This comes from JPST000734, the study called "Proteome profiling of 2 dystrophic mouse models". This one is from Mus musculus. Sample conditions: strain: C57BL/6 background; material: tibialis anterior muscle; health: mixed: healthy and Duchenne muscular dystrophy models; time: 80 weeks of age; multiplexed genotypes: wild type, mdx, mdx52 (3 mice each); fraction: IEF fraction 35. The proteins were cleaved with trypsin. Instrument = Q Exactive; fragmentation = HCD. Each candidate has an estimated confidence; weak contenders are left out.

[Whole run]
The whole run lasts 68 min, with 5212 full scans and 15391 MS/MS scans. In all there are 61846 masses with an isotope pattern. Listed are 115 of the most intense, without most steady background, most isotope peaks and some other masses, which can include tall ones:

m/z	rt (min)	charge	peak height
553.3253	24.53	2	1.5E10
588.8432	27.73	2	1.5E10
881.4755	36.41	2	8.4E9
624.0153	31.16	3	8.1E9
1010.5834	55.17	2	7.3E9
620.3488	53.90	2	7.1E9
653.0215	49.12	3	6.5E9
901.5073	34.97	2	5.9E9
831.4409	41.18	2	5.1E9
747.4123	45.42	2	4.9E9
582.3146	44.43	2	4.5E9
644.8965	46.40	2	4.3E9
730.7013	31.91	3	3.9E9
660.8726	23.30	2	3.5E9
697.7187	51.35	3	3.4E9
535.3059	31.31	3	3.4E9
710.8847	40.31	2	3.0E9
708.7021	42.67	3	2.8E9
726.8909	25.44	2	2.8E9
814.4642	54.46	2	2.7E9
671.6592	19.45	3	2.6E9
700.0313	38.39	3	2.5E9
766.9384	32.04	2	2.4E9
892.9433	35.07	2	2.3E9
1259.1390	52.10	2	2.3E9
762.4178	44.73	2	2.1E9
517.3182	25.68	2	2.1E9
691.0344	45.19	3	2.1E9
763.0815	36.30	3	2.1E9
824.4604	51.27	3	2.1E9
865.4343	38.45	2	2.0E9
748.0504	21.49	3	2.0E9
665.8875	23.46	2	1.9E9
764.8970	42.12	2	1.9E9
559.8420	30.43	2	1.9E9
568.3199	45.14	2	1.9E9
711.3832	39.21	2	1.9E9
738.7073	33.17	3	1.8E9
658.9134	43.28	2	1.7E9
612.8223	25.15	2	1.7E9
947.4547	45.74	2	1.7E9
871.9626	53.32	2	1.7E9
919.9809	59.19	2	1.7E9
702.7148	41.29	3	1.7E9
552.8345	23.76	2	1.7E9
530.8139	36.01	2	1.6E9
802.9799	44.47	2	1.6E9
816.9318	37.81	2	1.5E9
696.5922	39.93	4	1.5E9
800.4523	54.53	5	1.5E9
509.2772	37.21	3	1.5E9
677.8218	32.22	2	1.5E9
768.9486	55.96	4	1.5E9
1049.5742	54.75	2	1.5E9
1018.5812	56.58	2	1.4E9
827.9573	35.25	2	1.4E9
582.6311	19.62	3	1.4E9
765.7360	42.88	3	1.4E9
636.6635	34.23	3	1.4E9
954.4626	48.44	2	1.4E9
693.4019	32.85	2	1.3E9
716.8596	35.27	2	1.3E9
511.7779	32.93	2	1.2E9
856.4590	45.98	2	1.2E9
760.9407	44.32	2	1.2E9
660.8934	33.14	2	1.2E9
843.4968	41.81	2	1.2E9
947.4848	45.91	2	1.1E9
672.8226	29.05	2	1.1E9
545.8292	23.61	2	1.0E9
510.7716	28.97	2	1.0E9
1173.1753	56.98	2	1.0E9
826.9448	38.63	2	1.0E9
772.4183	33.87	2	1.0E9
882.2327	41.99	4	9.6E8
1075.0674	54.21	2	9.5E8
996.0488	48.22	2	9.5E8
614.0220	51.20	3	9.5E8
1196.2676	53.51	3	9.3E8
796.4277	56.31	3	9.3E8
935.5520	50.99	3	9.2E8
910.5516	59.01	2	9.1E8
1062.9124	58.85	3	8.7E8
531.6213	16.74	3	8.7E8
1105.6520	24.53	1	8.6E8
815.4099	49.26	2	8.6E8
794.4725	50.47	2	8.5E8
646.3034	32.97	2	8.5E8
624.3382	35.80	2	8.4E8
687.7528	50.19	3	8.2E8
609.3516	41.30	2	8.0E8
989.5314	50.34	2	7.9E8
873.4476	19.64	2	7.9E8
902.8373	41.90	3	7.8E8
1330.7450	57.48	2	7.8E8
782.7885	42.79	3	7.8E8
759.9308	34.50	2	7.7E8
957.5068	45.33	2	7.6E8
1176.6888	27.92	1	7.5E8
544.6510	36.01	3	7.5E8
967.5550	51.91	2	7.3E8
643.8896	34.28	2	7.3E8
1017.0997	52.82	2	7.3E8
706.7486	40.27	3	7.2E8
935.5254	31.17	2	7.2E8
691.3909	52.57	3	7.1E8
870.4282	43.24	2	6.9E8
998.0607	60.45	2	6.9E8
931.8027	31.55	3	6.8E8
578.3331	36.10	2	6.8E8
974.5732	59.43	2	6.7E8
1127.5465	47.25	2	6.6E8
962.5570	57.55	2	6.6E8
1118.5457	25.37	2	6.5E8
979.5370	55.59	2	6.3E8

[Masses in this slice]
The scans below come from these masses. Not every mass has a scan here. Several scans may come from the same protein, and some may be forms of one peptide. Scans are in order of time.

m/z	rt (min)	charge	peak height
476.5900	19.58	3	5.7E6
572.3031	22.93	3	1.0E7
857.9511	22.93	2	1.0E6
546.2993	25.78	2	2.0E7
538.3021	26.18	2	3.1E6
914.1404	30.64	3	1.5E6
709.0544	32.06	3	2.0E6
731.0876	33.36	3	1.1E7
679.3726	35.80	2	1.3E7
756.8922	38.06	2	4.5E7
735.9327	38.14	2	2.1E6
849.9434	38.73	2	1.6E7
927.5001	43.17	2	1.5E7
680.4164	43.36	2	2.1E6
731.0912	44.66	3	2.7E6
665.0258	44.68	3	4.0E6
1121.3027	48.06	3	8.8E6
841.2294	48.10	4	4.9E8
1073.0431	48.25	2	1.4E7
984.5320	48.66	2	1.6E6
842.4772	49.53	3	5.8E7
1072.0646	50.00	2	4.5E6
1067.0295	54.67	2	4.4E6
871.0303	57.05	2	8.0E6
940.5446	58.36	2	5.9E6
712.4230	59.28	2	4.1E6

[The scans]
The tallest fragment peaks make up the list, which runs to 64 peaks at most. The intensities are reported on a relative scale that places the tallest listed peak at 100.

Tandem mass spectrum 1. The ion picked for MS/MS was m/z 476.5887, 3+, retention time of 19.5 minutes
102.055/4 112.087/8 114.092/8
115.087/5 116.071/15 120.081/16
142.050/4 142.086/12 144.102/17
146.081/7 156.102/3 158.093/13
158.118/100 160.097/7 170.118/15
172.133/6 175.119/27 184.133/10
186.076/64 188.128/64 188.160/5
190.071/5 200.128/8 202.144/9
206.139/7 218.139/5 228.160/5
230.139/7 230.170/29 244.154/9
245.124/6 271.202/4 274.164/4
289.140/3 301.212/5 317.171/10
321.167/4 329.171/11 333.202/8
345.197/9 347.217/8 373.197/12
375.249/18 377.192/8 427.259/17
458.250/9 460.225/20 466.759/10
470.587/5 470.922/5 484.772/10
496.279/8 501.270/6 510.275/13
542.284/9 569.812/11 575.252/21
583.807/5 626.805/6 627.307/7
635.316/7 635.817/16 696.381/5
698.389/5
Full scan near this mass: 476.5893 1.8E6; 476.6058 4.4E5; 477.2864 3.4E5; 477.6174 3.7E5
Peptide call: (+229.16)-DDDK(+229.16)SFSR, very high, 99%
Source protein: Ubiquitin carboxyl-terminal hydrolase 7 (Usp7, Q6A4J8)
Annotation: immonium R-NH3 at 112.087, immonium F at 120.081, y1-NH3+ at 158.093, y1+ at 175.119, cleaved tag at 230.170, y2-NH3+ at 245.124, b1+ at 345.197, y5++ at 427.259, b4-NH3++ at 458.250, b2+ at 460.225, b4++ at 466.759, p-H2O+++ at 470.587, p-H2O+++ 13C at 470.922, y6++ at 484.772, b5-H2O++ at 501.270, b5++ at 510.275, y7++ at 542.284, b3+ at 575.252, b6++ at 583.807

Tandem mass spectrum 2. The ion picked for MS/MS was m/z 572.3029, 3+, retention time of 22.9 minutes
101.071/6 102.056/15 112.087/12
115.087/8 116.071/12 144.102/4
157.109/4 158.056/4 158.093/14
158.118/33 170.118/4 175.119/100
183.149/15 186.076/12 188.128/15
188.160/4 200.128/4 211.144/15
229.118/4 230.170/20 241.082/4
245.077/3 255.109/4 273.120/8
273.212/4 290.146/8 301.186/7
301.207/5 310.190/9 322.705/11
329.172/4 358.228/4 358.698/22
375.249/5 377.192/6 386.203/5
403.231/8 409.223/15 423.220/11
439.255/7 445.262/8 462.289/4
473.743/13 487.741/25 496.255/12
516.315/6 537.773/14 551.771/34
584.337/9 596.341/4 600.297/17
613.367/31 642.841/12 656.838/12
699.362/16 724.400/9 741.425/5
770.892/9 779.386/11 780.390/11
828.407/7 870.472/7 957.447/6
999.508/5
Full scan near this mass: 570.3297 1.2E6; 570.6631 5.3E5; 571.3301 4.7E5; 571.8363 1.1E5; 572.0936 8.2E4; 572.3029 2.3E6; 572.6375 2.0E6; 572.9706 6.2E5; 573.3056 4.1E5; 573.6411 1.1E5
Peptide call: (+229.16)-AGSRDEEQPLLDR, very high, 99%
Source protein: SUN domain-containing protein 1 (Sun1, Q9D666)
Annotation: immonium Q at 101.071, immonium E at 102.056, immonium R-NH3 at 112.087, y1-H2O+ at 157.109, y1-NH3+ at 158.093, y1+ at 175.119, internal-PL-CO at 183.149, internal-PL at 211.144, internal-LD at 229.118, cleaved tag at 230.170, internal-DE at 245.077, y2-NH3+ at 273.120, a1+ at 273.212, y2+ at 290.146, b4++ at 301.186, b1+ at 301.207, b2+ at 358.228, b5++ at 358.698, y3-NH3+ at 386.203, y3+ at 403.231, b6++ at 423.220, internal-PLLD at 439.255, b3+ at 445.262, b7++ at 487.741, y4+ at 516.315, b8++ at 551.771, b4-NH3+ at 584.337, y5-NH3+ at 596.341, b9++ at 600.297, y5+ at 613.367, b10++ at 656.838, b5-NH3+ at 699.362, y6-NH3+ at 724.400, y6+ at 741.425, b12++ at 770.892, b6-NH3+ at 828.407, y7+ at 870.472, b7-NH3+ at 957.447, y8+ at 999.508

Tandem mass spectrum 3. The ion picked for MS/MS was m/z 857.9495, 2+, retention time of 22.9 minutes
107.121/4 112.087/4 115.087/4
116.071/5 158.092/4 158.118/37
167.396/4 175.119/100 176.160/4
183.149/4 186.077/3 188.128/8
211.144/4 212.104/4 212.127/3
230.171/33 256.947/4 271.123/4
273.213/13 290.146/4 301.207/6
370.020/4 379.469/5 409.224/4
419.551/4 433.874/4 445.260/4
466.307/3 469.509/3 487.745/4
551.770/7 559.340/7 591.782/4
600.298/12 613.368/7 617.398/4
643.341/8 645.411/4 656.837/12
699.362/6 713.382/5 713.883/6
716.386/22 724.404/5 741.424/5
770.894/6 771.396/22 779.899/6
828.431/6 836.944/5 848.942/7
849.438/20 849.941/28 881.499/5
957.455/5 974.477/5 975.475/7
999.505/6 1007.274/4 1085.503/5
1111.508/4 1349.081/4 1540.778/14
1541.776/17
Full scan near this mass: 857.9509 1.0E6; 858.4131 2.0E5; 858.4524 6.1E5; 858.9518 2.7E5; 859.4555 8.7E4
The same neutral mass as scan 2, in a different charge state and at about the same time. Recurring here: that scan's b9++, b10++, b12++, y1+, y2+, y5+, y6+ and y8+.
Peptide call: (+229.16)-AGSRDEEQPLLDR, very high, 99%
Source protein: SUN domain-containing protein 1 (Sun1, Q9D666)
Annotation: immonium R-NH3 at 112.087, y1-NH3+ at 158.092, y1+ at 175.119, internal-PL-CO at 183.149, internal-PL at 211.144, cleaved tag at 230.171, a1+ at 273.213, y2+ at 290.146, b1+ at 301.207, b3+ at 445.260, b7++ at 487.745, b8++ at 551.770, b9-NH3++ at 591.782, b9++ at 600.298, y5+ at 613.368, b10++ at 656.837, b5-NH3+ at 699.362, b11++ at 713.382, b11++ 13C at 713.883, b5+ at 716.386, y6-NH3+ at 724.404, y6+ at 741.424, b12++ at 770.894, p-H2O++ at 848.942, p-NH3++ at 849.438, p-NH3++ 13C at 849.941, b7-NH3+ at 957.455, b7+ at 974.477, y8+ at 999.505, b8-NH3+ at 1085.503, b12+ at 1540.778, b12+ 13C at 1541.776

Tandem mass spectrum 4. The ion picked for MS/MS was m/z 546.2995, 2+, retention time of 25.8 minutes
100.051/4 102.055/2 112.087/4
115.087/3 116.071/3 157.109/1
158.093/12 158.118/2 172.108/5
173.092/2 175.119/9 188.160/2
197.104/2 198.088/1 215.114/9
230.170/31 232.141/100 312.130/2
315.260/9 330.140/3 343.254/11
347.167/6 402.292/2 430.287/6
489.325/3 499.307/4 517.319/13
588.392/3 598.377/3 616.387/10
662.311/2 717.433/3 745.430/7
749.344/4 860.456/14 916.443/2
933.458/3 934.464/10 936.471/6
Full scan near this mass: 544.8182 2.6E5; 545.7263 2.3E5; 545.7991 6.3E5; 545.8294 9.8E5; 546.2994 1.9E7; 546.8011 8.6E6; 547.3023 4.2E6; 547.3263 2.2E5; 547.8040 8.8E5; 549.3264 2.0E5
Peptide call: (+229.16)-LSSVEDGR, very high, 99%
Source protein: Collagen alpha-1(XV) chain (Col15a1, O35206)
Annotation: immonium E at 102.055, immonium R-NH3 at 112.087, y1-H2O+ at 157.109, y1-NH3+ at 158.093, y1+ at 175.119, y2-NH3+ at 215.114, cleaved tag at 230.170, y2+ at 232.141, a1+ at 315.260, y3-NH3+ at 330.140, b1+ at 343.254, y3+ at 347.167, a2+ at 402.292, b2+ at 430.287, a3+ at 489.325, b3-H2O+ at 499.307, b3+ at 517.319, a4+ at 588.392, b4-H2O+ at 598.377, b4+ at 616.387, y6+ at 662.311, a5+ at 717.433, b5+ at 745.430, y7+ at 749.344, b6+ at 860.456

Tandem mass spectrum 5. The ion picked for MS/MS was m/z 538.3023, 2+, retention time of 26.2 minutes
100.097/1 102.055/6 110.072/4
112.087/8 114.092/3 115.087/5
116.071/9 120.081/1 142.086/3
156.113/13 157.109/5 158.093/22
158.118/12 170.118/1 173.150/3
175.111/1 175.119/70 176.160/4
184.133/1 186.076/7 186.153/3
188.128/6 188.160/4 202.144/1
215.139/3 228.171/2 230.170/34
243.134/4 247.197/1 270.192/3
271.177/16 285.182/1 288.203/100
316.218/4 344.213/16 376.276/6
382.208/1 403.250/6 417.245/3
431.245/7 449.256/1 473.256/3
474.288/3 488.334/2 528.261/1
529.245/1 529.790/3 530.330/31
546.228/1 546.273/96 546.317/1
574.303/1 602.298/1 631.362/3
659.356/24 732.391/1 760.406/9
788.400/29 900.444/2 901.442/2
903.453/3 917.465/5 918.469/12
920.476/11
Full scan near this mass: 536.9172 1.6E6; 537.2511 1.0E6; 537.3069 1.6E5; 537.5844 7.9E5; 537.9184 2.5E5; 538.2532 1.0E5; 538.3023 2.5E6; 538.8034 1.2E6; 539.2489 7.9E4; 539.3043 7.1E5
Peptide call: (+229.16)-NSDIELR, low, 50%; else (+229.16)-NSDLELR, low, 50%
The sequence fits with Ile and with Leu.
Source protein: Single-strand DNA endonuclease ASTE1 (Aste1, Q8BIR2) (or a close relative)
Annotation, taking the likeliest candidate: immonium E at 102.055, immonium R-NH3 at 112.087, y1-H2O+ at 157.109, y1-NH3+ at 158.093, y1+ at 175.119, internal-IE-CO at 215.139, cleaved tag at 230.170, internal-IE at 243.134, y2-H2O+ at 270.192, y2-NH3+ at 271.177, y2+ at 288.203, a1+ at 316.218, b1+ at 344.213, a2+ at 403.250, y3+ at 417.245, b2+ at 431.245, b3-H2O+ at 528.261, b3-NH3+ at 529.245, p-NH3++ at 529.790, y4+ at 530.330, b3+ at 546.273, a4+ at 631.362, b4+ at 659.356, y6+ at 732.391, a5+ at 760.406, b5+ at 788.400

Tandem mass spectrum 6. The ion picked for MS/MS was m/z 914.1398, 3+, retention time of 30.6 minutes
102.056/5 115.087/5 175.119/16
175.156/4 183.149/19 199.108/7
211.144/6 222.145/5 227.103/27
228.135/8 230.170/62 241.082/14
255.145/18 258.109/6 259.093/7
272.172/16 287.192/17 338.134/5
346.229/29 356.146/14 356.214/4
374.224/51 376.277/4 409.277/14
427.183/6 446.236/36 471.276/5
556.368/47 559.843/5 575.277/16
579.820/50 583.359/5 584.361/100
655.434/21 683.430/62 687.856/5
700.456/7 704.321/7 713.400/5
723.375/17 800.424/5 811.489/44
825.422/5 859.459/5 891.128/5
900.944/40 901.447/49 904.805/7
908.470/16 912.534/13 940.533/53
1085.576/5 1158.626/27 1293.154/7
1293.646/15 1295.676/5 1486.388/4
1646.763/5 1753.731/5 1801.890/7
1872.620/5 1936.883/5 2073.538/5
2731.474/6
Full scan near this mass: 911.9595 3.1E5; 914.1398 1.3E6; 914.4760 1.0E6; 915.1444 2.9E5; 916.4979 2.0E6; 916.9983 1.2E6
Peptide call: (+229.16)-GSPIVQEPEEASEPK(+229.16)EESSPR, very high, 99%
Source protein: Ankyrin-2 (Ank2, Q8C8R3)
Annotation: immonium E at 102.056, y1+ at 175.119, internal-PI-CO at 183.149, internal-EP-CO at 199.108, internal-PI at 211.144, internal-EP at 227.103, internal-VQ at 228.135, cleaved tag at 230.170, internal-EE-H2O at 241.082, y2-NH3+ at 255.145, internal-QE at 258.109, internal-EE at 259.093, y2+ at 272.172, b1+ at 287.192, internal-EPE-H2O at 338.134, a2+ at 346.229, internal-EPE at 356.146, b2-H2O+ at 356.214, b2+ at 374.224, internal-PEEA at 427.183, y4+ at 446.236, b3+ at 471.276, a4+ at 556.368, y5+ at 575.277, y8++ at 579.820, b4+ at 584.361, a5+ at 655.434, b5+ at 683.430, y10++ at 687.856, y6+ at 704.321, internal-EPK(+229.16)E at 713.400, y11++ at 723.375, b6+ at 811.489, y14++ at 900.944, y14++ 13C at 901.447, p-NH3+++ at 908.470, a7+ at 912.534, b7+ at 940.533, y8+ at 1158.626, b10+ at 1295.676

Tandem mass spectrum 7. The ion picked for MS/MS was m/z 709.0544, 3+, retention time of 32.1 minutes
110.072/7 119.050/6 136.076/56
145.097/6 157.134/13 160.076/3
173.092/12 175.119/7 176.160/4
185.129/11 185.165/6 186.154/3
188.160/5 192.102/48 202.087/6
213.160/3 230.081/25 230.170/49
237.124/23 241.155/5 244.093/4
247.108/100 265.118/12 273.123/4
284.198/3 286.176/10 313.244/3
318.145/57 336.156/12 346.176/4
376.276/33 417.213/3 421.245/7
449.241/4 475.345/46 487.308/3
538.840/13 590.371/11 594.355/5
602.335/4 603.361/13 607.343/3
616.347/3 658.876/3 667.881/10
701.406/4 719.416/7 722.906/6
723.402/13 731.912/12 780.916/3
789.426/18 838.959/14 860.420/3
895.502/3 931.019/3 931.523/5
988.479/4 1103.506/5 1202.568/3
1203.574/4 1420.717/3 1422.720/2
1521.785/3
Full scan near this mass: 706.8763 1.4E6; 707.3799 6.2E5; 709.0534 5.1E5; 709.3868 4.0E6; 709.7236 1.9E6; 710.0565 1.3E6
Peptide call: YTALVDQEEK(+229.16)EDVK(+229.16), very high, 99%
Source protein: ATP synthase peripheral stalk subunit d, mitochondrial (Atp5pd, Q9DCX2)
Annotation: immonium Y at 136.076, internal-TA-CO at 145.097, internal-AL-CO at 157.134, internal-TA at 173.092, internal-AL at 185.129, internal-LV-CO at 185.165, internal-LV at 213.160, cleaved tag at 230.170, a2+ at 237.124, internal-DQ at 244.093, b2-H2O+ at 247.108, b2+ at 265.118, internal-ALV at 284.198, internal-TAL at 286.176, b3-H2O+ at 318.145, b3+ at 336.156, y1+ at 376.276, a4+ at 421.245, b4+ at 449.241, y2+ at 475.345, internal-EK(+229.16) at 487.308, y5++ at 538.840, y3+ at 590.371, y6-H2O++ at 594.355, internal-K(+229.16)ED at 602.335, y6++ at 603.361, internal-EEK(+229.16) at 616.347, y7-H2O++ at 658.876, y7++ at 667.881, y4-H2O+ at 701.406, y4+ at 719.416, y8-H2O++ at 722.906, y8-NH3++ at 723.402, y8++ at 731.912, y9-NH3++ at 780.916, y9++ at 789.426, y10++ at 838.959, y11++ at 895.502, y12++ at 931.019, y12++ 13C at 931.523

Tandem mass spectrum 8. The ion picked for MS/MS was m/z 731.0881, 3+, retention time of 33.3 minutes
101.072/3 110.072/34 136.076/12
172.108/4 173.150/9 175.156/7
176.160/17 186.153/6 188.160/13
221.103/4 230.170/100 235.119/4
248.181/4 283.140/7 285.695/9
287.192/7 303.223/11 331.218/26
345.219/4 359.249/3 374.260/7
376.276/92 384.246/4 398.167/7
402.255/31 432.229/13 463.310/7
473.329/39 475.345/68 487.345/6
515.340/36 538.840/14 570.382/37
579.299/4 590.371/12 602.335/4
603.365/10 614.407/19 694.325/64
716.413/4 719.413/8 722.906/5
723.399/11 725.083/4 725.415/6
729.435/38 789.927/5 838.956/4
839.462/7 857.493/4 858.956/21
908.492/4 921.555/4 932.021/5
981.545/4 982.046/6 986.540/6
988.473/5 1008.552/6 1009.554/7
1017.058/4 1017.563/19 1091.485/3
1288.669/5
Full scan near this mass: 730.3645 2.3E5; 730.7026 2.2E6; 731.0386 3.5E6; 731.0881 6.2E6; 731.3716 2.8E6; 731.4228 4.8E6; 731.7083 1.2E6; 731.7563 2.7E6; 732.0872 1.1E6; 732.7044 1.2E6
Relative to scan 7, the neutral mass is about 66.10 Da heavier. Shared peaks include scan 7's y1+, y2+, y3+, y4+, y5++, y6++ and y10++. Shifted by that mass: that scan's b2+ to 331.218 (b1+ here), b3+ to 402.255 (b2+ here), b4+ to 515.340 (b3+ here).
Peptide call: (+229.16)-TALVDQEEK(+229.16)EDVK(+229.16), very high, 99%
Source protein: ATP synthase peripheral stalk subunit d, mitochondrial (Atp5pd, Q9DCX2)
Annotation: immonium Q at 101.072, cleaved tag at 230.170, a1+ at 303.223, b1+ at 331.218, y1-NH3+ at 359.249, a2+ at 374.260, y1+ at 376.276, b2-H2O+ at 384.246, b2+ at 402.255, y2+ at 475.345, a3+ at 487.345, b3+ at 515.340, y5++ at 538.840, y3+ at 590.371, internal-K(+229.16)ED at 602.335, y6++ at 603.365, b4+ at 614.407, y4+ at 719.413, y8-H2O++ at 722.906, y8-NH3++ at 723.399, p-H2O+++ at 725.083, p-NH3+++ at 725.415, b5+ at 729.435, y10++ at 838.956, y10++ 13C at 839.462, b6+ at 857.493, b11++ at 858.956, b12++ at 908.492, b7+ at 986.540

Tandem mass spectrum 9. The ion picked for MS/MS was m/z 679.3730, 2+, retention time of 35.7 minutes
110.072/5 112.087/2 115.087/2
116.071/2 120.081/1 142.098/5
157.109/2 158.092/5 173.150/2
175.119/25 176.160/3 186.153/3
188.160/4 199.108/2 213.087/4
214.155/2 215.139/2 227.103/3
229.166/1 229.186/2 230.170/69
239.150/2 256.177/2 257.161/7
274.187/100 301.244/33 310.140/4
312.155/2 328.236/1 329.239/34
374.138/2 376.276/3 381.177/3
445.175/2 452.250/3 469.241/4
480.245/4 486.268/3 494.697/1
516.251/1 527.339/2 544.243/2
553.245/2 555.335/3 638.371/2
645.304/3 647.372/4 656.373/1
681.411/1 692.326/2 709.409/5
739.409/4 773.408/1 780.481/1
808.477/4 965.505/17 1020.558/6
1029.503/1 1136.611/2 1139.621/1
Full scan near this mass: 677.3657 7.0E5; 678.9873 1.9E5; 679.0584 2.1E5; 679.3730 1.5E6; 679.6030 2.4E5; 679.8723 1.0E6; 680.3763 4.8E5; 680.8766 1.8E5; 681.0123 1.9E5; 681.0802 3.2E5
Peptide call: (+229.16)-VPEM(+15.99)AVPDVR, very high, 99%
Source protein: Periaxin (Prx, O55103)
Annotation: immonium R-NH3 at 112.087, y1-H2O+ at 157.109, y1-NH3+ at 158.092, y1+ at 175.119, internal-PE-CO at 199.108, internal-PD at 213.087, internal-PE at 227.103, cleaved tag at 230.170, y2-H2O+ at 256.177, y2-NH3+ at 257.161, y2+ at 274.187, a1+ at 301.244, internal-VPD at 312.155, b1+ at 329.239, internal-PEM(+15.99) at 374.138, internal-PEM(+15.99)A at 445.175, y4-NH3+ at 469.241, y4+ at 486.268, a3+ at 527.339, internal-PEM(+15.99)AV at 544.243, b3+ at 555.335, b4-CH4SO+ at 638.371, p-CH4SO++ at 647.372, y6+ at 656.373, b5-CH4SO+ at 709.409, y7-CH4SO+ at 739.409, b5+ at 773.408, b6-CH4SO+ at 808.477, y9-CH4SO+ at 965.505, b8-CH4SO+ at 1020.558, y9+ at 1029.503

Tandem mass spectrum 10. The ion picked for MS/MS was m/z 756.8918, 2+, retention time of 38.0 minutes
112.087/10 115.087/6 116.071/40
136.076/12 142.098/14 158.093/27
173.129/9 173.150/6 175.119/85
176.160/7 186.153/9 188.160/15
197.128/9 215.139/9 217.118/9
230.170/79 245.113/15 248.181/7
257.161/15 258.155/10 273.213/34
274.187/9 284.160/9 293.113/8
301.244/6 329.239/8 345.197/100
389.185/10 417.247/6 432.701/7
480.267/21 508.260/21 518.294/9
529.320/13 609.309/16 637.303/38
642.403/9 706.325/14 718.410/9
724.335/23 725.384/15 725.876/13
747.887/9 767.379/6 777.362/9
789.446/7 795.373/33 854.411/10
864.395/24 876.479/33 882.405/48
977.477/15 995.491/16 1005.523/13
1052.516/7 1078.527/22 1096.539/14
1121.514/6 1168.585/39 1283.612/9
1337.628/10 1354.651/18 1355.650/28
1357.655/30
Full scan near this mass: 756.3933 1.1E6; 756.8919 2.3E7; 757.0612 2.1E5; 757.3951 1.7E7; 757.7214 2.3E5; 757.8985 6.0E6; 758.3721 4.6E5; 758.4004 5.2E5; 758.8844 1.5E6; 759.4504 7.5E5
Peptide call: (+229.16)-DYESATLTEVR, very high, 99%
Source protein: a variant or close relative of Alpha-actinin-2 (Actn2, Q9JI91)
Annotation: immonium R-NH3 at 112.087, immonium Y at 136.076, y1-NH3+ at 158.093, y1+ at 175.119, internal-TL-H2O at 197.128, internal-TL at 215.139, cleaved tag at 230.170, y2-NH3+ at 257.161, y2+ at 274.187, internal-YE at 293.113, b1+ at 345.197, a2+ at 480.267, b2+ at 508.260, a3+ at 609.309, b3+ at 637.303, b4-H2O+ at 706.325, y6+ at 718.410, b4+ at 724.335, p-H2O++ at 747.887, a5+ at 767.379, b5-H2O+ at 777.362, y7+ at 789.446, b5+ at 795.373, y8+ at 876.479, y9+ at 1005.523, y10+ at 1168.585

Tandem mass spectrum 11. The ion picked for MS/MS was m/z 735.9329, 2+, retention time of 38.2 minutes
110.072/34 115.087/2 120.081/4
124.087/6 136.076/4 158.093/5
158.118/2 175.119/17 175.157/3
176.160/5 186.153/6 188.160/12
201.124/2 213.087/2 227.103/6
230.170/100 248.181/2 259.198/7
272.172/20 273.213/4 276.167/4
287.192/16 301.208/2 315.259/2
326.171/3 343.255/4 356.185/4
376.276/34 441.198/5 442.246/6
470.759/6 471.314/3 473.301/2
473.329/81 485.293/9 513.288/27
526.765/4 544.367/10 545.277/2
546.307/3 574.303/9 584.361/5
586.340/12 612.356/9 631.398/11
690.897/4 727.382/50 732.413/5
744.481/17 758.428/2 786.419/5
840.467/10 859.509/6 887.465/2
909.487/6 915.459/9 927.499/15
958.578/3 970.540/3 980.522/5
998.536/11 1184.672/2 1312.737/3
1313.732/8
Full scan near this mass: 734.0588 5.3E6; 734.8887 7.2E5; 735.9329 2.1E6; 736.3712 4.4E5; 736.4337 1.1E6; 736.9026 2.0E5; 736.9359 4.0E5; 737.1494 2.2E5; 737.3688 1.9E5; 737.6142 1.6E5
Peptide call: (+229.16)-GPEVDISAPK(+229.16), very high, 99%
Source protein: AHNAK nucleoprotein (Ahnak, E9Q616)
Annotation: internal-IS at 201.124, internal-PE at 227.103, cleaved tag at 230.170, a1+ at 259.198, b1+ at 287.192, internal-PEV at 326.171, y1+ at 376.276, internal-PEVD at 441.198, y2+ at 473.329, a3+ at 485.293, b3+ at 513.288, y3+ at 544.367, a4+ at 584.361, b4+ at 612.356, y4+ at 631.398, b5+ at 727.382, y5+ at 744.481, b6+ at 840.467, y6+ at 859.509, b7-H2O+ at 909.487, b7+ at 927.499, y7+ at 958.578, a8+ at 970.540, b8-H2O+ at 980.522, b8+ at 998.536, y9+ at 1184.672

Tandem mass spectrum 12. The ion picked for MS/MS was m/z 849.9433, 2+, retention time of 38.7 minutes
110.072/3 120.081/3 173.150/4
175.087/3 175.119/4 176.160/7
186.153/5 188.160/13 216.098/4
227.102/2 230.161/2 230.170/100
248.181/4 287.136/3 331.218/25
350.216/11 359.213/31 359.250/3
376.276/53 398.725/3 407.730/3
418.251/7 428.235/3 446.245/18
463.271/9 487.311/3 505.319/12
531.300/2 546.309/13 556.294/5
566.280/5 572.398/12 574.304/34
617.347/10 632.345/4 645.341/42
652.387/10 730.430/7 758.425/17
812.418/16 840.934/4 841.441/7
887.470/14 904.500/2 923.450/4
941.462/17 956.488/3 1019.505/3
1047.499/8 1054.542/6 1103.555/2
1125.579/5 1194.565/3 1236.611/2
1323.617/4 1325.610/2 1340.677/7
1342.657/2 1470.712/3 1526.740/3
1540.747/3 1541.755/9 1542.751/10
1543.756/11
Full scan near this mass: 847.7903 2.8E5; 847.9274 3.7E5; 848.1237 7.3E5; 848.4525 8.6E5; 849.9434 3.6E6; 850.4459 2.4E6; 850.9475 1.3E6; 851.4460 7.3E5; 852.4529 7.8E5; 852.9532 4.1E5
Peptide call: (+229.16)-ESQAIEC(+57.02)FEK(+229.16), very high, 99%
Source protein: Alpha-protein kinase 3 (Alpk3, Q924C5)
Annotation: immonium F at 120.081, internal-SQ at 216.098, cleaved tag at 230.170, internal-SQA at 287.136, a1+ at 331.218, b1+ at 359.213, y1-NH3+ at 359.250, y1+ at 376.276, a2+ at 418.251, b2-H2O+ at 428.235, b2+ at 446.245, y2-H2O+ at 487.311, y2+ at 505.319, a3+ at 546.309, b3-H2O+ at 556.294, b3+ at 574.304, a4+ at 617.347, b4+ at 645.341, y3+ at 652.387, a5+ at 730.430, b5+ at 758.425, y4+ at 812.418, p-H2O++ at 840.934, p-H2O++ 13C at 841.441, b6+ at 887.470, y5-H2O+ at 923.450, y5+ at 941.462, a7+ at 1019.505, b7+ at 1047.499, y6+ at 1054.542, y7+ at 1125.579, b8+ at 1194.565, y8-NH3+ at 1236.611, b9+ at 1323.617, y9+ at 1340.677

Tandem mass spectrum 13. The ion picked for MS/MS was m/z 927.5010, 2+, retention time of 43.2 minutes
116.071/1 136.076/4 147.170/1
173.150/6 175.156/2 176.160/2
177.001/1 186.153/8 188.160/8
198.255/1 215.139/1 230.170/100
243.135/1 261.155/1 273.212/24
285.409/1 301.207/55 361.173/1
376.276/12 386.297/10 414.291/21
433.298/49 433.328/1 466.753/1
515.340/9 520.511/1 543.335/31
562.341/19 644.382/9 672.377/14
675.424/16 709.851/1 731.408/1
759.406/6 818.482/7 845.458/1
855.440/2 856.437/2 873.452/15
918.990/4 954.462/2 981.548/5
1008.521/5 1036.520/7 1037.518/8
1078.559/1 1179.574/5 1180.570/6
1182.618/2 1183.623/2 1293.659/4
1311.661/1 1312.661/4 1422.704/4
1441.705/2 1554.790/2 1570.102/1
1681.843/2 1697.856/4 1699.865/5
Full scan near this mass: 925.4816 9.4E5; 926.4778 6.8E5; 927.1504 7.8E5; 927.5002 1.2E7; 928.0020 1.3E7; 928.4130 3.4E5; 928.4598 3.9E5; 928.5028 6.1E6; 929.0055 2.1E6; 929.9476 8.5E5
Peptide call: (+229.16)-ALEESNYE(+14.02)LEGK(+229.16), high, 90%
Source protein: Keratin, type I cytoskeletal 10 (Krt10, P02535) (or a close relative), a common contaminant
Annotation: immonium Y at 136.076, internal-LE-CO at 215.139, cleaved tag at 230.170, internal-LE at 243.135, a1+ at 273.212, b1+ at 301.207, y1+ at 376.276, a2+ at 386.297, b2+ at 414.291, y2+ at 433.298, a3+ at 515.340, b3+ at 543.335, y3+ at 562.341, a4+ at 644.382, b4+ at 672.377, y4+ at 675.424, b5+ at 759.406, y5+ at 818.482, a6+ at 845.458, b6-H2O+ at 855.440, b6-H2O+ 13C at 856.437, b6+ at 873.452, p-NH3++ at 918.990, y6+ at 981.548, a7+ at 1008.521, b7+ at 1036.520, b7+ 13C at 1037.518, y7-NH3+ at 1078.559, b8+ at 1179.574, b8+ 13C at 1180.570, y8+ at 1182.618, y8+ 13C at 1183.623, y9-H2O+ at 1293.659, y9+ at 1311.661, y10-H2O+ at 1422.704

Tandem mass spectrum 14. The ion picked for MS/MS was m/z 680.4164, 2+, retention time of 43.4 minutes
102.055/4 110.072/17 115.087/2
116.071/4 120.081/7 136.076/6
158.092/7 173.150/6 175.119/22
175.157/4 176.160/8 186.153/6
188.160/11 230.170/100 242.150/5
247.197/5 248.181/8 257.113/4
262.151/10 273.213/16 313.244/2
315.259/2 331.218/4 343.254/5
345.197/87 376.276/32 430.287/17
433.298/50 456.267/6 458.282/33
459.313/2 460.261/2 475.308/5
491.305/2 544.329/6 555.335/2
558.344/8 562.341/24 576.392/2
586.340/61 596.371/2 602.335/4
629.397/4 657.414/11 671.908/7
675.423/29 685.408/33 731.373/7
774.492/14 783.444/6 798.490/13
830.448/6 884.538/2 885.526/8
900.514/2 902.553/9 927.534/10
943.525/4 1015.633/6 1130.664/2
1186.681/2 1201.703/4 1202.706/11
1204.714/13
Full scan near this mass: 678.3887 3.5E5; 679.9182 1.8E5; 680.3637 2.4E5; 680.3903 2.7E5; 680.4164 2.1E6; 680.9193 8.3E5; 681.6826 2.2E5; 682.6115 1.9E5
Peptide call: (+229.16)-DIQVLEGK(+229.16), very high, 99%
Source protein: NudC domain-containing protein 1 (Nudcd1, Q6PIP5)
Annotation: immonium E at 102.055, cleaved tag at 230.170, internal-IQ at 242.150, b1+ at 345.197, y1+ at 376.276, a2+ at 430.287, y2+ at 433.298, b2+ at 458.282, y3-H2O+ at 544.329, a3+ at 558.344, y3+ at 562.341, b3+ at 586.340, y4-H2O+ at 657.414, p-NH3++ at 671.908, y4+ at 675.423, b4+ at 685.408, y5+ at 774.492, b5+ at 798.490, y6-H2O+ at 884.538, y6-NH3+ at 885.526, y6+ at 902.553, b6+ at 927.534, y7+ at 1015.633

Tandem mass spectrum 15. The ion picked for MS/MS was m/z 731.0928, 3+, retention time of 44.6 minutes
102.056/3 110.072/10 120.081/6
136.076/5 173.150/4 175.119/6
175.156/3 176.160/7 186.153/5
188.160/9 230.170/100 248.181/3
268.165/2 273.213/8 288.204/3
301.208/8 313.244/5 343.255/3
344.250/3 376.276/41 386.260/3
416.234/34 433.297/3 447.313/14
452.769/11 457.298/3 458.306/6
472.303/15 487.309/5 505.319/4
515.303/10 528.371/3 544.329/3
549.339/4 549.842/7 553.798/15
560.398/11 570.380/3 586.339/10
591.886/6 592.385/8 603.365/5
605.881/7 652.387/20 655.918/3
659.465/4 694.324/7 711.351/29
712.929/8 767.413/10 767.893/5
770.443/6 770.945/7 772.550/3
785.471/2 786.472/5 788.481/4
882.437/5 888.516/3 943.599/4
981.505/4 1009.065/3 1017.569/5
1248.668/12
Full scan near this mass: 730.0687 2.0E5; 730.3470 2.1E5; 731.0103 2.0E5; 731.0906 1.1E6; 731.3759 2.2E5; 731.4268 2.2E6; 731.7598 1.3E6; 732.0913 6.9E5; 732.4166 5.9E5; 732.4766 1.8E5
Peptide call: (+229.16)-AN(+0.98)VAK(+229.16)PGLVDDFEK(+229.16), very high, 99%
Source protein: ATP synthase peripheral stalk subunit d, mitochondrial (Atp5pd, Q9DCX2)
Annotation: immonium E at 102.056, immonium F at 120.081, cleaved tag at 230.170, internal-PGL at 268.165, a1+ at 273.213, b1+ at 301.208, y1+ at 376.276, b2+ at 416.234, b5++ at 472.303, a3+ at 487.309, y2+ at 505.319, b3+ at 515.303, internal-VAK(+229.16) at 528.371, b7++ at 549.339, b4+ at 586.339, b8++ at 605.881, y3+ at 652.387, b10++ at 712.929, y4+ at 767.413, b11++ at 770.443, b11++ 13C at 770.945, y5+ at 882.437, y12++ at 888.516, b5+ at 943.599, y6+ at 981.505, y9+ at 1248.668

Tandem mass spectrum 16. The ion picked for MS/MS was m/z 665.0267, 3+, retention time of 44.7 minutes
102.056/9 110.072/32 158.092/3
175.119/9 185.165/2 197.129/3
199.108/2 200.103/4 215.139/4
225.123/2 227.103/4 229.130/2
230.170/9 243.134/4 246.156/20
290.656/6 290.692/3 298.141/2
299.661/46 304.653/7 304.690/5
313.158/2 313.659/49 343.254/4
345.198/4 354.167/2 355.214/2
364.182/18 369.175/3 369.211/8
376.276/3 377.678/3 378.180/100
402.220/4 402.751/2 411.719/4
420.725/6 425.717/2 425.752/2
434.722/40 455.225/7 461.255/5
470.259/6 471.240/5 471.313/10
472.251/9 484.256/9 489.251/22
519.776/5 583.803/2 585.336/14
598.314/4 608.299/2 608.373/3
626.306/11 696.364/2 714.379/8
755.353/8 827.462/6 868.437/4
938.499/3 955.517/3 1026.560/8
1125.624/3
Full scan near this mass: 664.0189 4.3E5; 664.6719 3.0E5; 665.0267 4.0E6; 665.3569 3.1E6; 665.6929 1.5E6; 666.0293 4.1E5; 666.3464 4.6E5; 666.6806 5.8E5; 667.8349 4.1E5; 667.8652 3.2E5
Peptide call: (+229.16)-DGSHELVAQLELPEAR, very high, 99%
Source protein: Kelch repeat and BTB domain-containing protein 13 (Kbtbd13, Q8C828)
Annotation: immonium E at 102.056, immonium H at 110.072, y1-NH3+ at 158.092, y1+ at 175.119, internal-PE-CO at 199.108, internal-AQ at 200.103, internal-EL-CO at 215.139, internal-EL-H2O at 225.123, internal-PE at 227.103, y2-NH3+ at 229.130, cleaved tag at 230.170, internal-EL at 243.134, y2+ at 246.156, internal-PEA at 298.141, b4-H2O++ at 304.653, b4++ at 313.659, b1+ at 345.198, b5-H2O++ at 369.175, b5++ at 378.180, b2+ at 402.220, b6-H2O++ at 425.717, b6++ at 434.722, y4-NH3+ at 455.225, a3+ at 461.255, b3-H2O+ at 471.240, y4+ at 472.251, b7++ at 484.256, b3+ at 489.251, b8++ at 519.776, b9++ at 583.803, y5+ at 585.336, a4+ at 598.314, b4-H2O+ at 608.299, b4+ at 626.306, y6-H2O+ at 696.364, y6+ at 714.379, b5+ at 755.353, y7+ at 827.462, b6+ at 868.437, y8-NH3+ at 938.499, y8+ at 955.517, y9+ at 1026.560, y10+ at 1125.624

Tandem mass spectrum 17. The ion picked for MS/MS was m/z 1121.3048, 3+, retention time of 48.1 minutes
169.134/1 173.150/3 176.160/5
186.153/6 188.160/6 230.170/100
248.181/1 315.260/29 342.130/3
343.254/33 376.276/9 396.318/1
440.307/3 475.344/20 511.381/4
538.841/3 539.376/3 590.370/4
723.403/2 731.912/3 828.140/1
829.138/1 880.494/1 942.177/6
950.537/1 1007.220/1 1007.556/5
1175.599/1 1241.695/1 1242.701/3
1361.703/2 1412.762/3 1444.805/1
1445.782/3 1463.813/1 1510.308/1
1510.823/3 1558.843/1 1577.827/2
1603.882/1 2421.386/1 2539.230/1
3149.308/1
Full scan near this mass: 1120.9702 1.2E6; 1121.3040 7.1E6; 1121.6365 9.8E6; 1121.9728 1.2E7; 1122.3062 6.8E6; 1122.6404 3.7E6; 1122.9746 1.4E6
Against scan 8, the neutral mass is about 1170.65 Da heavier. Recurring here: that scan's y1+, y2+, y3+ and y5++.
Peptide call: (+229.16)-IPVPEDK(+229.16)YTALVDQEEK(+229.16)EDVK(+229.16), very high, 99%
Source protein: ATP synthase peripheral stalk subunit d, mitochondrial (Atp5pd, Q9DCX2)
Annotation: cleaved tag at 230.170, a1+ at 315.260, internal-PED at 342.130, b1+ at 343.254, y1+ at 376.276, b2+ at 440.307, y2+ at 475.344, a3+ at 511.381, y5++ at 538.841, b3+ at 539.376, y3+ at 590.370, y8-NH3++ at 723.403, y8++ at 731.912, b6+ at 880.494, b13++ at 950.537, y20+++ at 1007.220, y20+++ 13C at 1007.556, y15++ at 1241.695, y8-H2O+ at 1444.805, y8-NH3+ at 1445.782, y20++ at 1510.308, y20++ 13C at 1510.823, y9+ at 1577.827

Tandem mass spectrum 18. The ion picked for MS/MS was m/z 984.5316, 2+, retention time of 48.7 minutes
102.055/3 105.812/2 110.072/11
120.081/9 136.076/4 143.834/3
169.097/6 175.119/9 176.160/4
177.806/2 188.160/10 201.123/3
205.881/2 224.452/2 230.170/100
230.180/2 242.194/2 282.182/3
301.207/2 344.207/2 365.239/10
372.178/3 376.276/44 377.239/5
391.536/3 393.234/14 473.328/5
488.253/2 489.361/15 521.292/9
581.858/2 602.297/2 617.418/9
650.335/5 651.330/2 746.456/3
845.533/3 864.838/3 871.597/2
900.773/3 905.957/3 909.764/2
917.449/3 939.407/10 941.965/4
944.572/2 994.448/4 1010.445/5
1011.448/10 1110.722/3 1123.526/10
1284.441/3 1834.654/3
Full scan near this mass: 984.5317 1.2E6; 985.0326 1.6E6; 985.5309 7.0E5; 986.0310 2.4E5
Peptide call: (+229.16)-YQEC(+57.02)EALVEQLK(+229.16), very high, 99%
Source protein: Isoform 2 of Inhibitor of nuclear factor kappa-B kinase-interacting protein (Ikbip, Q9DBZ1-2)
Annotation: immonium E at 102.055, immonium Y at 136.076, cleaved tag at 230.170, a1+ at 365.239, y1+ at 376.276, b1+ at 393.234, y2+ at 489.361, b2+ at 521.292, y3+ at 617.418, b3+ at 650.335, y4+ at 746.456, y5+ at 845.533, b5+ at 939.407, b6+ at 1010.445, b7+ at 1123.526

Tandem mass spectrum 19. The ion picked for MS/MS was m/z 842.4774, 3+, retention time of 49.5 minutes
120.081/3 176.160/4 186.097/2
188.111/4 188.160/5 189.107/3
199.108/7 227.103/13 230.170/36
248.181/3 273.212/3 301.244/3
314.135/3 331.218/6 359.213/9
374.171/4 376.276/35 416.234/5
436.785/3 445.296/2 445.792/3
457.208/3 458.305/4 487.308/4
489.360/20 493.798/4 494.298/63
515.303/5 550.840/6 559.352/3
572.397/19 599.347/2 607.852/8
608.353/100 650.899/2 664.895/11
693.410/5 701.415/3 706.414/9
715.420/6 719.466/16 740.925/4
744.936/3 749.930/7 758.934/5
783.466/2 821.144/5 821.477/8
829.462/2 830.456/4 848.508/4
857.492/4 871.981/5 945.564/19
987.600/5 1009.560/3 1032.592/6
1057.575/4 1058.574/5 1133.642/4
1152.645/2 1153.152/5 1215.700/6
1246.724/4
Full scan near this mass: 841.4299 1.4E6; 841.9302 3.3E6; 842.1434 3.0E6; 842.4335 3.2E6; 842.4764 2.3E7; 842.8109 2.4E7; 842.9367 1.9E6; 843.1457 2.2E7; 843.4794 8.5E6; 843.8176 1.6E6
Peptide call: (+229.16)-EGVK(+229.16)DIDITSPEFM(+15.99)IK(+229.16), very high, 99%
Source protein: AHNAK nucleoprotein (Ahnak, E9Q616)
Annotation: immonium F at 120.081, internal-PE-CO at 199.108, internal-PE at 227.103, cleaved tag at 230.170, internal-SPE at 314.135, a1+ at 331.218, b1+ at 359.213, internal-PEF at 374.171, y1+ at 376.276, b2+ at 416.234, b4++ at 436.785, a3+ at 487.308, y2+ at 489.360, b5++ at 494.298, b3+ at 515.303, b6++ at 550.840, y3-CH4SO+ at 572.397, b7-H2O++ at 599.347, b7++ at 608.353, b8++ at 664.895, b9-H2O++ at 706.414, b9++ at 715.420, y4-CH4SO+ at 719.466, b10-H2O++ at 749.930, b10++ at 758.934, y4+ at 783.466, p-CH4SO+++ at 821.144, p-CH4SO+++ 13C at 821.477, y5-CH4SO+ at 848.508, b12++ at 871.981, y6-CH4SO+ at 945.564, y6+ at 1009.560, y7-CH4SO+ at 1032.592, y8-CH4SO+ at 1133.642, b7+ at 1215.700, y9-CH4SO+ at 1246.724

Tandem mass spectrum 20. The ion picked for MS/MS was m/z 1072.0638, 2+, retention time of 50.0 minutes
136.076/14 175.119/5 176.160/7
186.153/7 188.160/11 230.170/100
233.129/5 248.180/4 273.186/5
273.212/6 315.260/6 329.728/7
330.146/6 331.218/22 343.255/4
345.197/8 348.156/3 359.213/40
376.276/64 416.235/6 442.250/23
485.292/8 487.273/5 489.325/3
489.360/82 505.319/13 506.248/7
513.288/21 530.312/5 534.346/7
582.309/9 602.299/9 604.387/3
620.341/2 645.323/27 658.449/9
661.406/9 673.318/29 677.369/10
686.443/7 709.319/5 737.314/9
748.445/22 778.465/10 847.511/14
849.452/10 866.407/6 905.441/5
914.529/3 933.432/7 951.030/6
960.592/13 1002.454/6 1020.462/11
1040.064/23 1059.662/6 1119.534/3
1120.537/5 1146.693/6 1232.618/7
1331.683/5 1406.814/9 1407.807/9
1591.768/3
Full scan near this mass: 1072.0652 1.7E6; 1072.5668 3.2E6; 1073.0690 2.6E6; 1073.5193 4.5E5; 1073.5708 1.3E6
Peptide call: (+229.16)-EM(+15.99)AC(+57.02)PYSVLVSGDIK(+229.16), very high, 99%
Source protein: Protein FAM98B (Fam98b, Q80VD1)
Annotation: immonium Y at 136.076, cleaved tag at 230.170, internal-PYS-H2O at 330.146, a1+ at 331.218, internal-PYS at 348.156, b1+ at 359.213, y1+ at 376.276, b2-CH4SO+ at 442.250, y2+ at 489.360, b2+ at 506.248, b3-CH4SO+ at 513.288, y3+ at 604.387, y4+ at 661.406, b4-CH4SO+ at 673.318, a4+ at 709.319, b4+ at 737.314, y5+ at 748.445, y6+ at 847.511, b6-CH4SO+ at 933.432, y7+ at 960.592, b7-CH4SO+ at 1020.462, p-CH4SO++ at 1040.064, y8+ at 1059.662, b8-CH4SO+ at 1119.534, y9+ at 1146.693, b9-CH4SO+ at 1232.618, b10-CH4SO+ at 1331.683, y11+ at 1406.814, y11+ 13C at 1407.807
Probable second peptide in the scan: (+229.16)-DAGEYTITATNPFGTK(+229.16)/2 at m/z 1072.57, with b2+ at 416.235, y3+ at 534.346, b4+ at 602.299, y5+ at 778.465, b6+ at 866.407

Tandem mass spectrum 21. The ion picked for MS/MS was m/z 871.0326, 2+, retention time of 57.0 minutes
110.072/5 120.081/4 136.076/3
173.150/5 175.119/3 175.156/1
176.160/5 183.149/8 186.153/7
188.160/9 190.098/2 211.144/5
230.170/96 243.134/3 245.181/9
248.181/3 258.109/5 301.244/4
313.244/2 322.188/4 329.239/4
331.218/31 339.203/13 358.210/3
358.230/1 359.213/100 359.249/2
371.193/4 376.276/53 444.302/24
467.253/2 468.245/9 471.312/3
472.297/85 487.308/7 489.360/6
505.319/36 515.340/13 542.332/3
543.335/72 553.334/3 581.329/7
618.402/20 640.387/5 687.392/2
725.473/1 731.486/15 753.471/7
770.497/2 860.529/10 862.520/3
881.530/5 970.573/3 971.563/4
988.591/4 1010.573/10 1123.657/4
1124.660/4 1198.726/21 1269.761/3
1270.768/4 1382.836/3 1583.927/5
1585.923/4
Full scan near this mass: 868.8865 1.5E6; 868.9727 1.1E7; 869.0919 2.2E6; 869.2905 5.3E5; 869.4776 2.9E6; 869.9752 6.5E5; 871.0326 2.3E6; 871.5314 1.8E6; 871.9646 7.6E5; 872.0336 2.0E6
Peptide call: (+229.16)-ELAPLQELIEK(+229.16), very high, 99%
Source protein: MOB kinase activator 1A (Mob1a, Q921Y0) (or a close relative)
Annotation: internal-PL-CO at 183.149, internal-PL at 211.144, cleaved tag at 230.170, internal-EL at 243.134, internal-QE at 258.109, a1+ at 331.218, internal-PLQ at 339.203, b1+ at 359.213, y1-NH3+ at 359.249, internal-LQE at 371.193, y1+ at 376.276, a2+ at 444.302, internal-PLQE at 468.245, b2+ at 472.297, y2-H2O+ at 487.308, y2+ at 505.319, a3+ at 515.340, y7-H2O++ at 542.332, b3+ at 543.335, internal-PLQEL at 581.329, y3+ at 618.402, b4+ at 640.387, a5+ at 725.473, y4+ at 731.486, b5+ at 753.471, y5+ at 860.529, p-NH3++ at 862.520, b6+ at 881.530, y6-H2O+ at 970.573, y6-NH3+ at 971.563, y6+ at 988.591, b7+ at 1010.573, b8+ at 1123.657, b8+ 13C at 1124.660, y8+ at 1198.726, y9+ at 1269.761, y9+ 13C at 1270.768, y10+ at 1382.836

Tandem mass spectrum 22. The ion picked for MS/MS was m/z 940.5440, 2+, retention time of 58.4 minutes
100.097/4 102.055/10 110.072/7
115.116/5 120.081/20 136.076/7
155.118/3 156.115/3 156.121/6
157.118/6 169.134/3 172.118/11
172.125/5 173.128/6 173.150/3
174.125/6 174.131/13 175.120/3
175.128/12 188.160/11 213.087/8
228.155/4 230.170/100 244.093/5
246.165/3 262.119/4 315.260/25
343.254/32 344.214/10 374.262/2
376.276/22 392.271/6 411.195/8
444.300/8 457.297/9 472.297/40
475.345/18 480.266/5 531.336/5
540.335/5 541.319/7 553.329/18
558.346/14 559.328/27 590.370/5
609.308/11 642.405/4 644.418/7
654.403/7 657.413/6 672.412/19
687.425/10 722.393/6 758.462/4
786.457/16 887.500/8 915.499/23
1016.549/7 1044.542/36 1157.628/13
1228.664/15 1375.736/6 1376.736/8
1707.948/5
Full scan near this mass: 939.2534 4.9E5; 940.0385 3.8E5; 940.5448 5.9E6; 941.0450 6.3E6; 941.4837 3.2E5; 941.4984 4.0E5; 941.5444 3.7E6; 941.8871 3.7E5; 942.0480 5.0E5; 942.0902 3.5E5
Peptide call: (+229.16)-IESLNEELAYLK(+229.16), very high, 99%
Source protein: Keratin, type I cytoskeletal 10 (Krt10, P02535) (or a close relative), a common contaminant
Annotation: immonium E at 102.055, immonium Y at 136.076, cleaved tag at 230.170, internal-NE at 244.093, a1+ at 315.260, b1+ at 343.254, y1+ at 376.276, a2+ at 444.300, b2+ at 472.297, a3+ at 531.336, b3-H2O+ at 541.319, b3+ at 559.328, a4+ at 644.418, b4-H2O+ at 654.403, b4+ at 672.412, a5+ at 758.462, b5+ at 786.457, a6+ at 887.500, b6+ at 915.499, a7+ at 1016.549, b7+ at 1044.542, b8+ at 1157.628, b9+ at 1228.664

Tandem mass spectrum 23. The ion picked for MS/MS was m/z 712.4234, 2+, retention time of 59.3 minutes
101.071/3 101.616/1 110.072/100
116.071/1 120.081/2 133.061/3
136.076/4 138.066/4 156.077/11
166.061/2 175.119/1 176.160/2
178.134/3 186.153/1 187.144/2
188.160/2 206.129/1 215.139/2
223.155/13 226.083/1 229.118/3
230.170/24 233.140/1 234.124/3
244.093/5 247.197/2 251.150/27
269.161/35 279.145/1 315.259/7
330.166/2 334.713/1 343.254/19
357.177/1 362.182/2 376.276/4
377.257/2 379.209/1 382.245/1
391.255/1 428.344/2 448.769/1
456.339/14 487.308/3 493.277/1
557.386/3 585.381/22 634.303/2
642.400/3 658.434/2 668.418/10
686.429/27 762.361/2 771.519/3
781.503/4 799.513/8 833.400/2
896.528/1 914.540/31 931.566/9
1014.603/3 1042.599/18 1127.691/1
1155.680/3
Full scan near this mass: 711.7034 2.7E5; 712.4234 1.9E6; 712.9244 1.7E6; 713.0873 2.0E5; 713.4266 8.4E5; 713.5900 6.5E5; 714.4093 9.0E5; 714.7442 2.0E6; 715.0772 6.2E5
Peptide call: (+229.16)-LLETIDQLHL, very high, 99%
Source protein: Alpha-actinin-2 (Actn2, Q9JI91)
Annotation: immonium Q at 101.071, immonium H at 110.072, internal-TI-CO at 187.144, internal-TI at 215.139, internal-ID at 229.118, cleaved tag at 230.170, internal-DQ at 244.093, y2-H2O+ at 251.150, y2+ at 269.161, a1+ at 315.259, internal-TID at 330.166, b1+ at 343.254, internal-IDQ at 357.177, internal-QLH at 379.209, y3+ at 382.245, a2+ at 428.344, b2+ at 456.339, y4-NH3+ at 493.277, a3+ at 557.386, b3+ at 585.381, a4+ at 658.434, b4-H2O+ at 668.418, b4+ at 686.429, a5+ at 771.519, b5-H2O+ at 781.503, b5+ at 799.513, b6-H2O+ at 896.528, b6+ at 914.540, a7+ at 1014.603, b7+ at 1042.599, a8+ at 1127.691, b8+ at 1155.680

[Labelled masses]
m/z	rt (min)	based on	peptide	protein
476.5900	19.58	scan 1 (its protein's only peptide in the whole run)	(+229.16)-DDDK(+229.16)SFSR	Usp7 (rests on one peptide)
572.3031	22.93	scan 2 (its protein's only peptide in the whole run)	(+229.16)-AGSRDEEQPLLDR	Sun1 (rests on one peptide)
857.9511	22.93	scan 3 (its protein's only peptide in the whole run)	(+229.16)-AGSRDEEQPLLDR	Sun1 (rests on one peptide)
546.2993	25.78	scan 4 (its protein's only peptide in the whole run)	(+229.16)-LSSVEDGR	Col15a1 (rests on one peptide)
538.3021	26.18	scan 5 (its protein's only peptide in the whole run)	(+229.16)-NSDIELR (I or L uncertain)	Aste1 (or a close relative) (rests on one peptide)
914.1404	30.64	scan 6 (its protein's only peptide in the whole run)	(+229.16)-GSPIVQEPEEASEPK(+229.16)EESSPR	Ank2 (rests on one peptide)
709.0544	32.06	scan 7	YTALVDQEEK(+229.16)EDVK(+229.16)	Atp5pd
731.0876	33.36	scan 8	(+229.16)-TALVDQEEK(+229.16)EDVK(+229.16)	Atp5pd
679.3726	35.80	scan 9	(+229.16)-VPEM(+15.99)AVPDVR	Prx
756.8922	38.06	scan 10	(+229.16)-DYESATLTEVR	a variant or close relative of Actn2
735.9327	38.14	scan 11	(+229.16)-GPEVDISAPK(+229.16)	Ahnak
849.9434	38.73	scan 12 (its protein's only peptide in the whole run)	(+229.16)-ESQAIEC(+57.02)FEK(+229.16)	Alpk3 (rests on one peptide)
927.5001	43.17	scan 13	(+229.16)-ALEESNYE(+14.02)LEGK(+229.16)	Krt10 (or a close relative), a contaminant
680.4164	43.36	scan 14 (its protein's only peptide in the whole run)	(+229.16)-DIQVLEGK(+229.16)	Nudcd1 (rests on one peptide)
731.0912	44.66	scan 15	(+229.16)-AN(+0.98)VAK(+229.16)PGLVDDFEK(+229.16)	Atp5pd
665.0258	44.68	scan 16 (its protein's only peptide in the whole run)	(+229.16)-DGSHELVAQLELPEAR	Kbtbd13 (rests on one peptide)
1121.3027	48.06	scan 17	(+229.16)-IPVPEDK(+229.16)YTALVDQEEK(+229.16)EDVK(+229.16)	Atp5pd
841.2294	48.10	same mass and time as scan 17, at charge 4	(+229.16)-IPVPEDK(+229.16)YTALVDQEEK(+229.16)EDVK(+229.16)	Atp5pd
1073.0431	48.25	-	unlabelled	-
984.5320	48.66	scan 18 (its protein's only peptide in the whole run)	(+229.16)-YQEC(+57.02)EALVEQLK(+229.16)	Ikbip (rests on one peptide)
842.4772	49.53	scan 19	(+229.16)-EGVK(+229.16)DIDITSPEFM(+15.99)IK(+229.16)	Ahnak
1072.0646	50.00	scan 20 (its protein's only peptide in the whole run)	(+229.16)-EM(+15.99)AC(+57.02)PYSVLVSGDIK(+229.16)	Fam98b (rests on one peptide)
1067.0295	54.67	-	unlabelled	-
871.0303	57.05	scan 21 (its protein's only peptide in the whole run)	(+229.16)-ELAPLQELIEK(+229.16)	Mob1a (or a close relative) (rests on one peptide)
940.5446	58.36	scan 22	(+229.16)-IESLNEELAYLK(+229.16)	Krt10 (or a close relative), a contaminant
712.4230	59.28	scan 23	(+229.16)-LLETIDQLHL	Actn2

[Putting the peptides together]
- Scans 7, 8, 15 and 17: 4 peptides of ATP synthase peripheral stalk subunit d, mitochondrial (Atp5pd, Q9DCX2). These scans cover residues 59-72 and 79-99 of its 161 residues.
- Scans 10 and 23: 2 peptides of Alpha-actinin-2 (Actn2, Q9JI91) or of its close relatives.
- Scans 11 and 19: 2 peptides of AHNAK nucleoprotein (Ahnak, E9Q616). These scans cover residues 169-184 and 3059-3068 of its 5656 residues.
- Scans 13 and 22: 2 peptides of Keratin, type I cytoskeletal 10 (Krt10, P02535), a common contaminant. These scans cover residues 164-175 and 271-282 of its 570 residues. 1 of the peptides could also come from a close relative.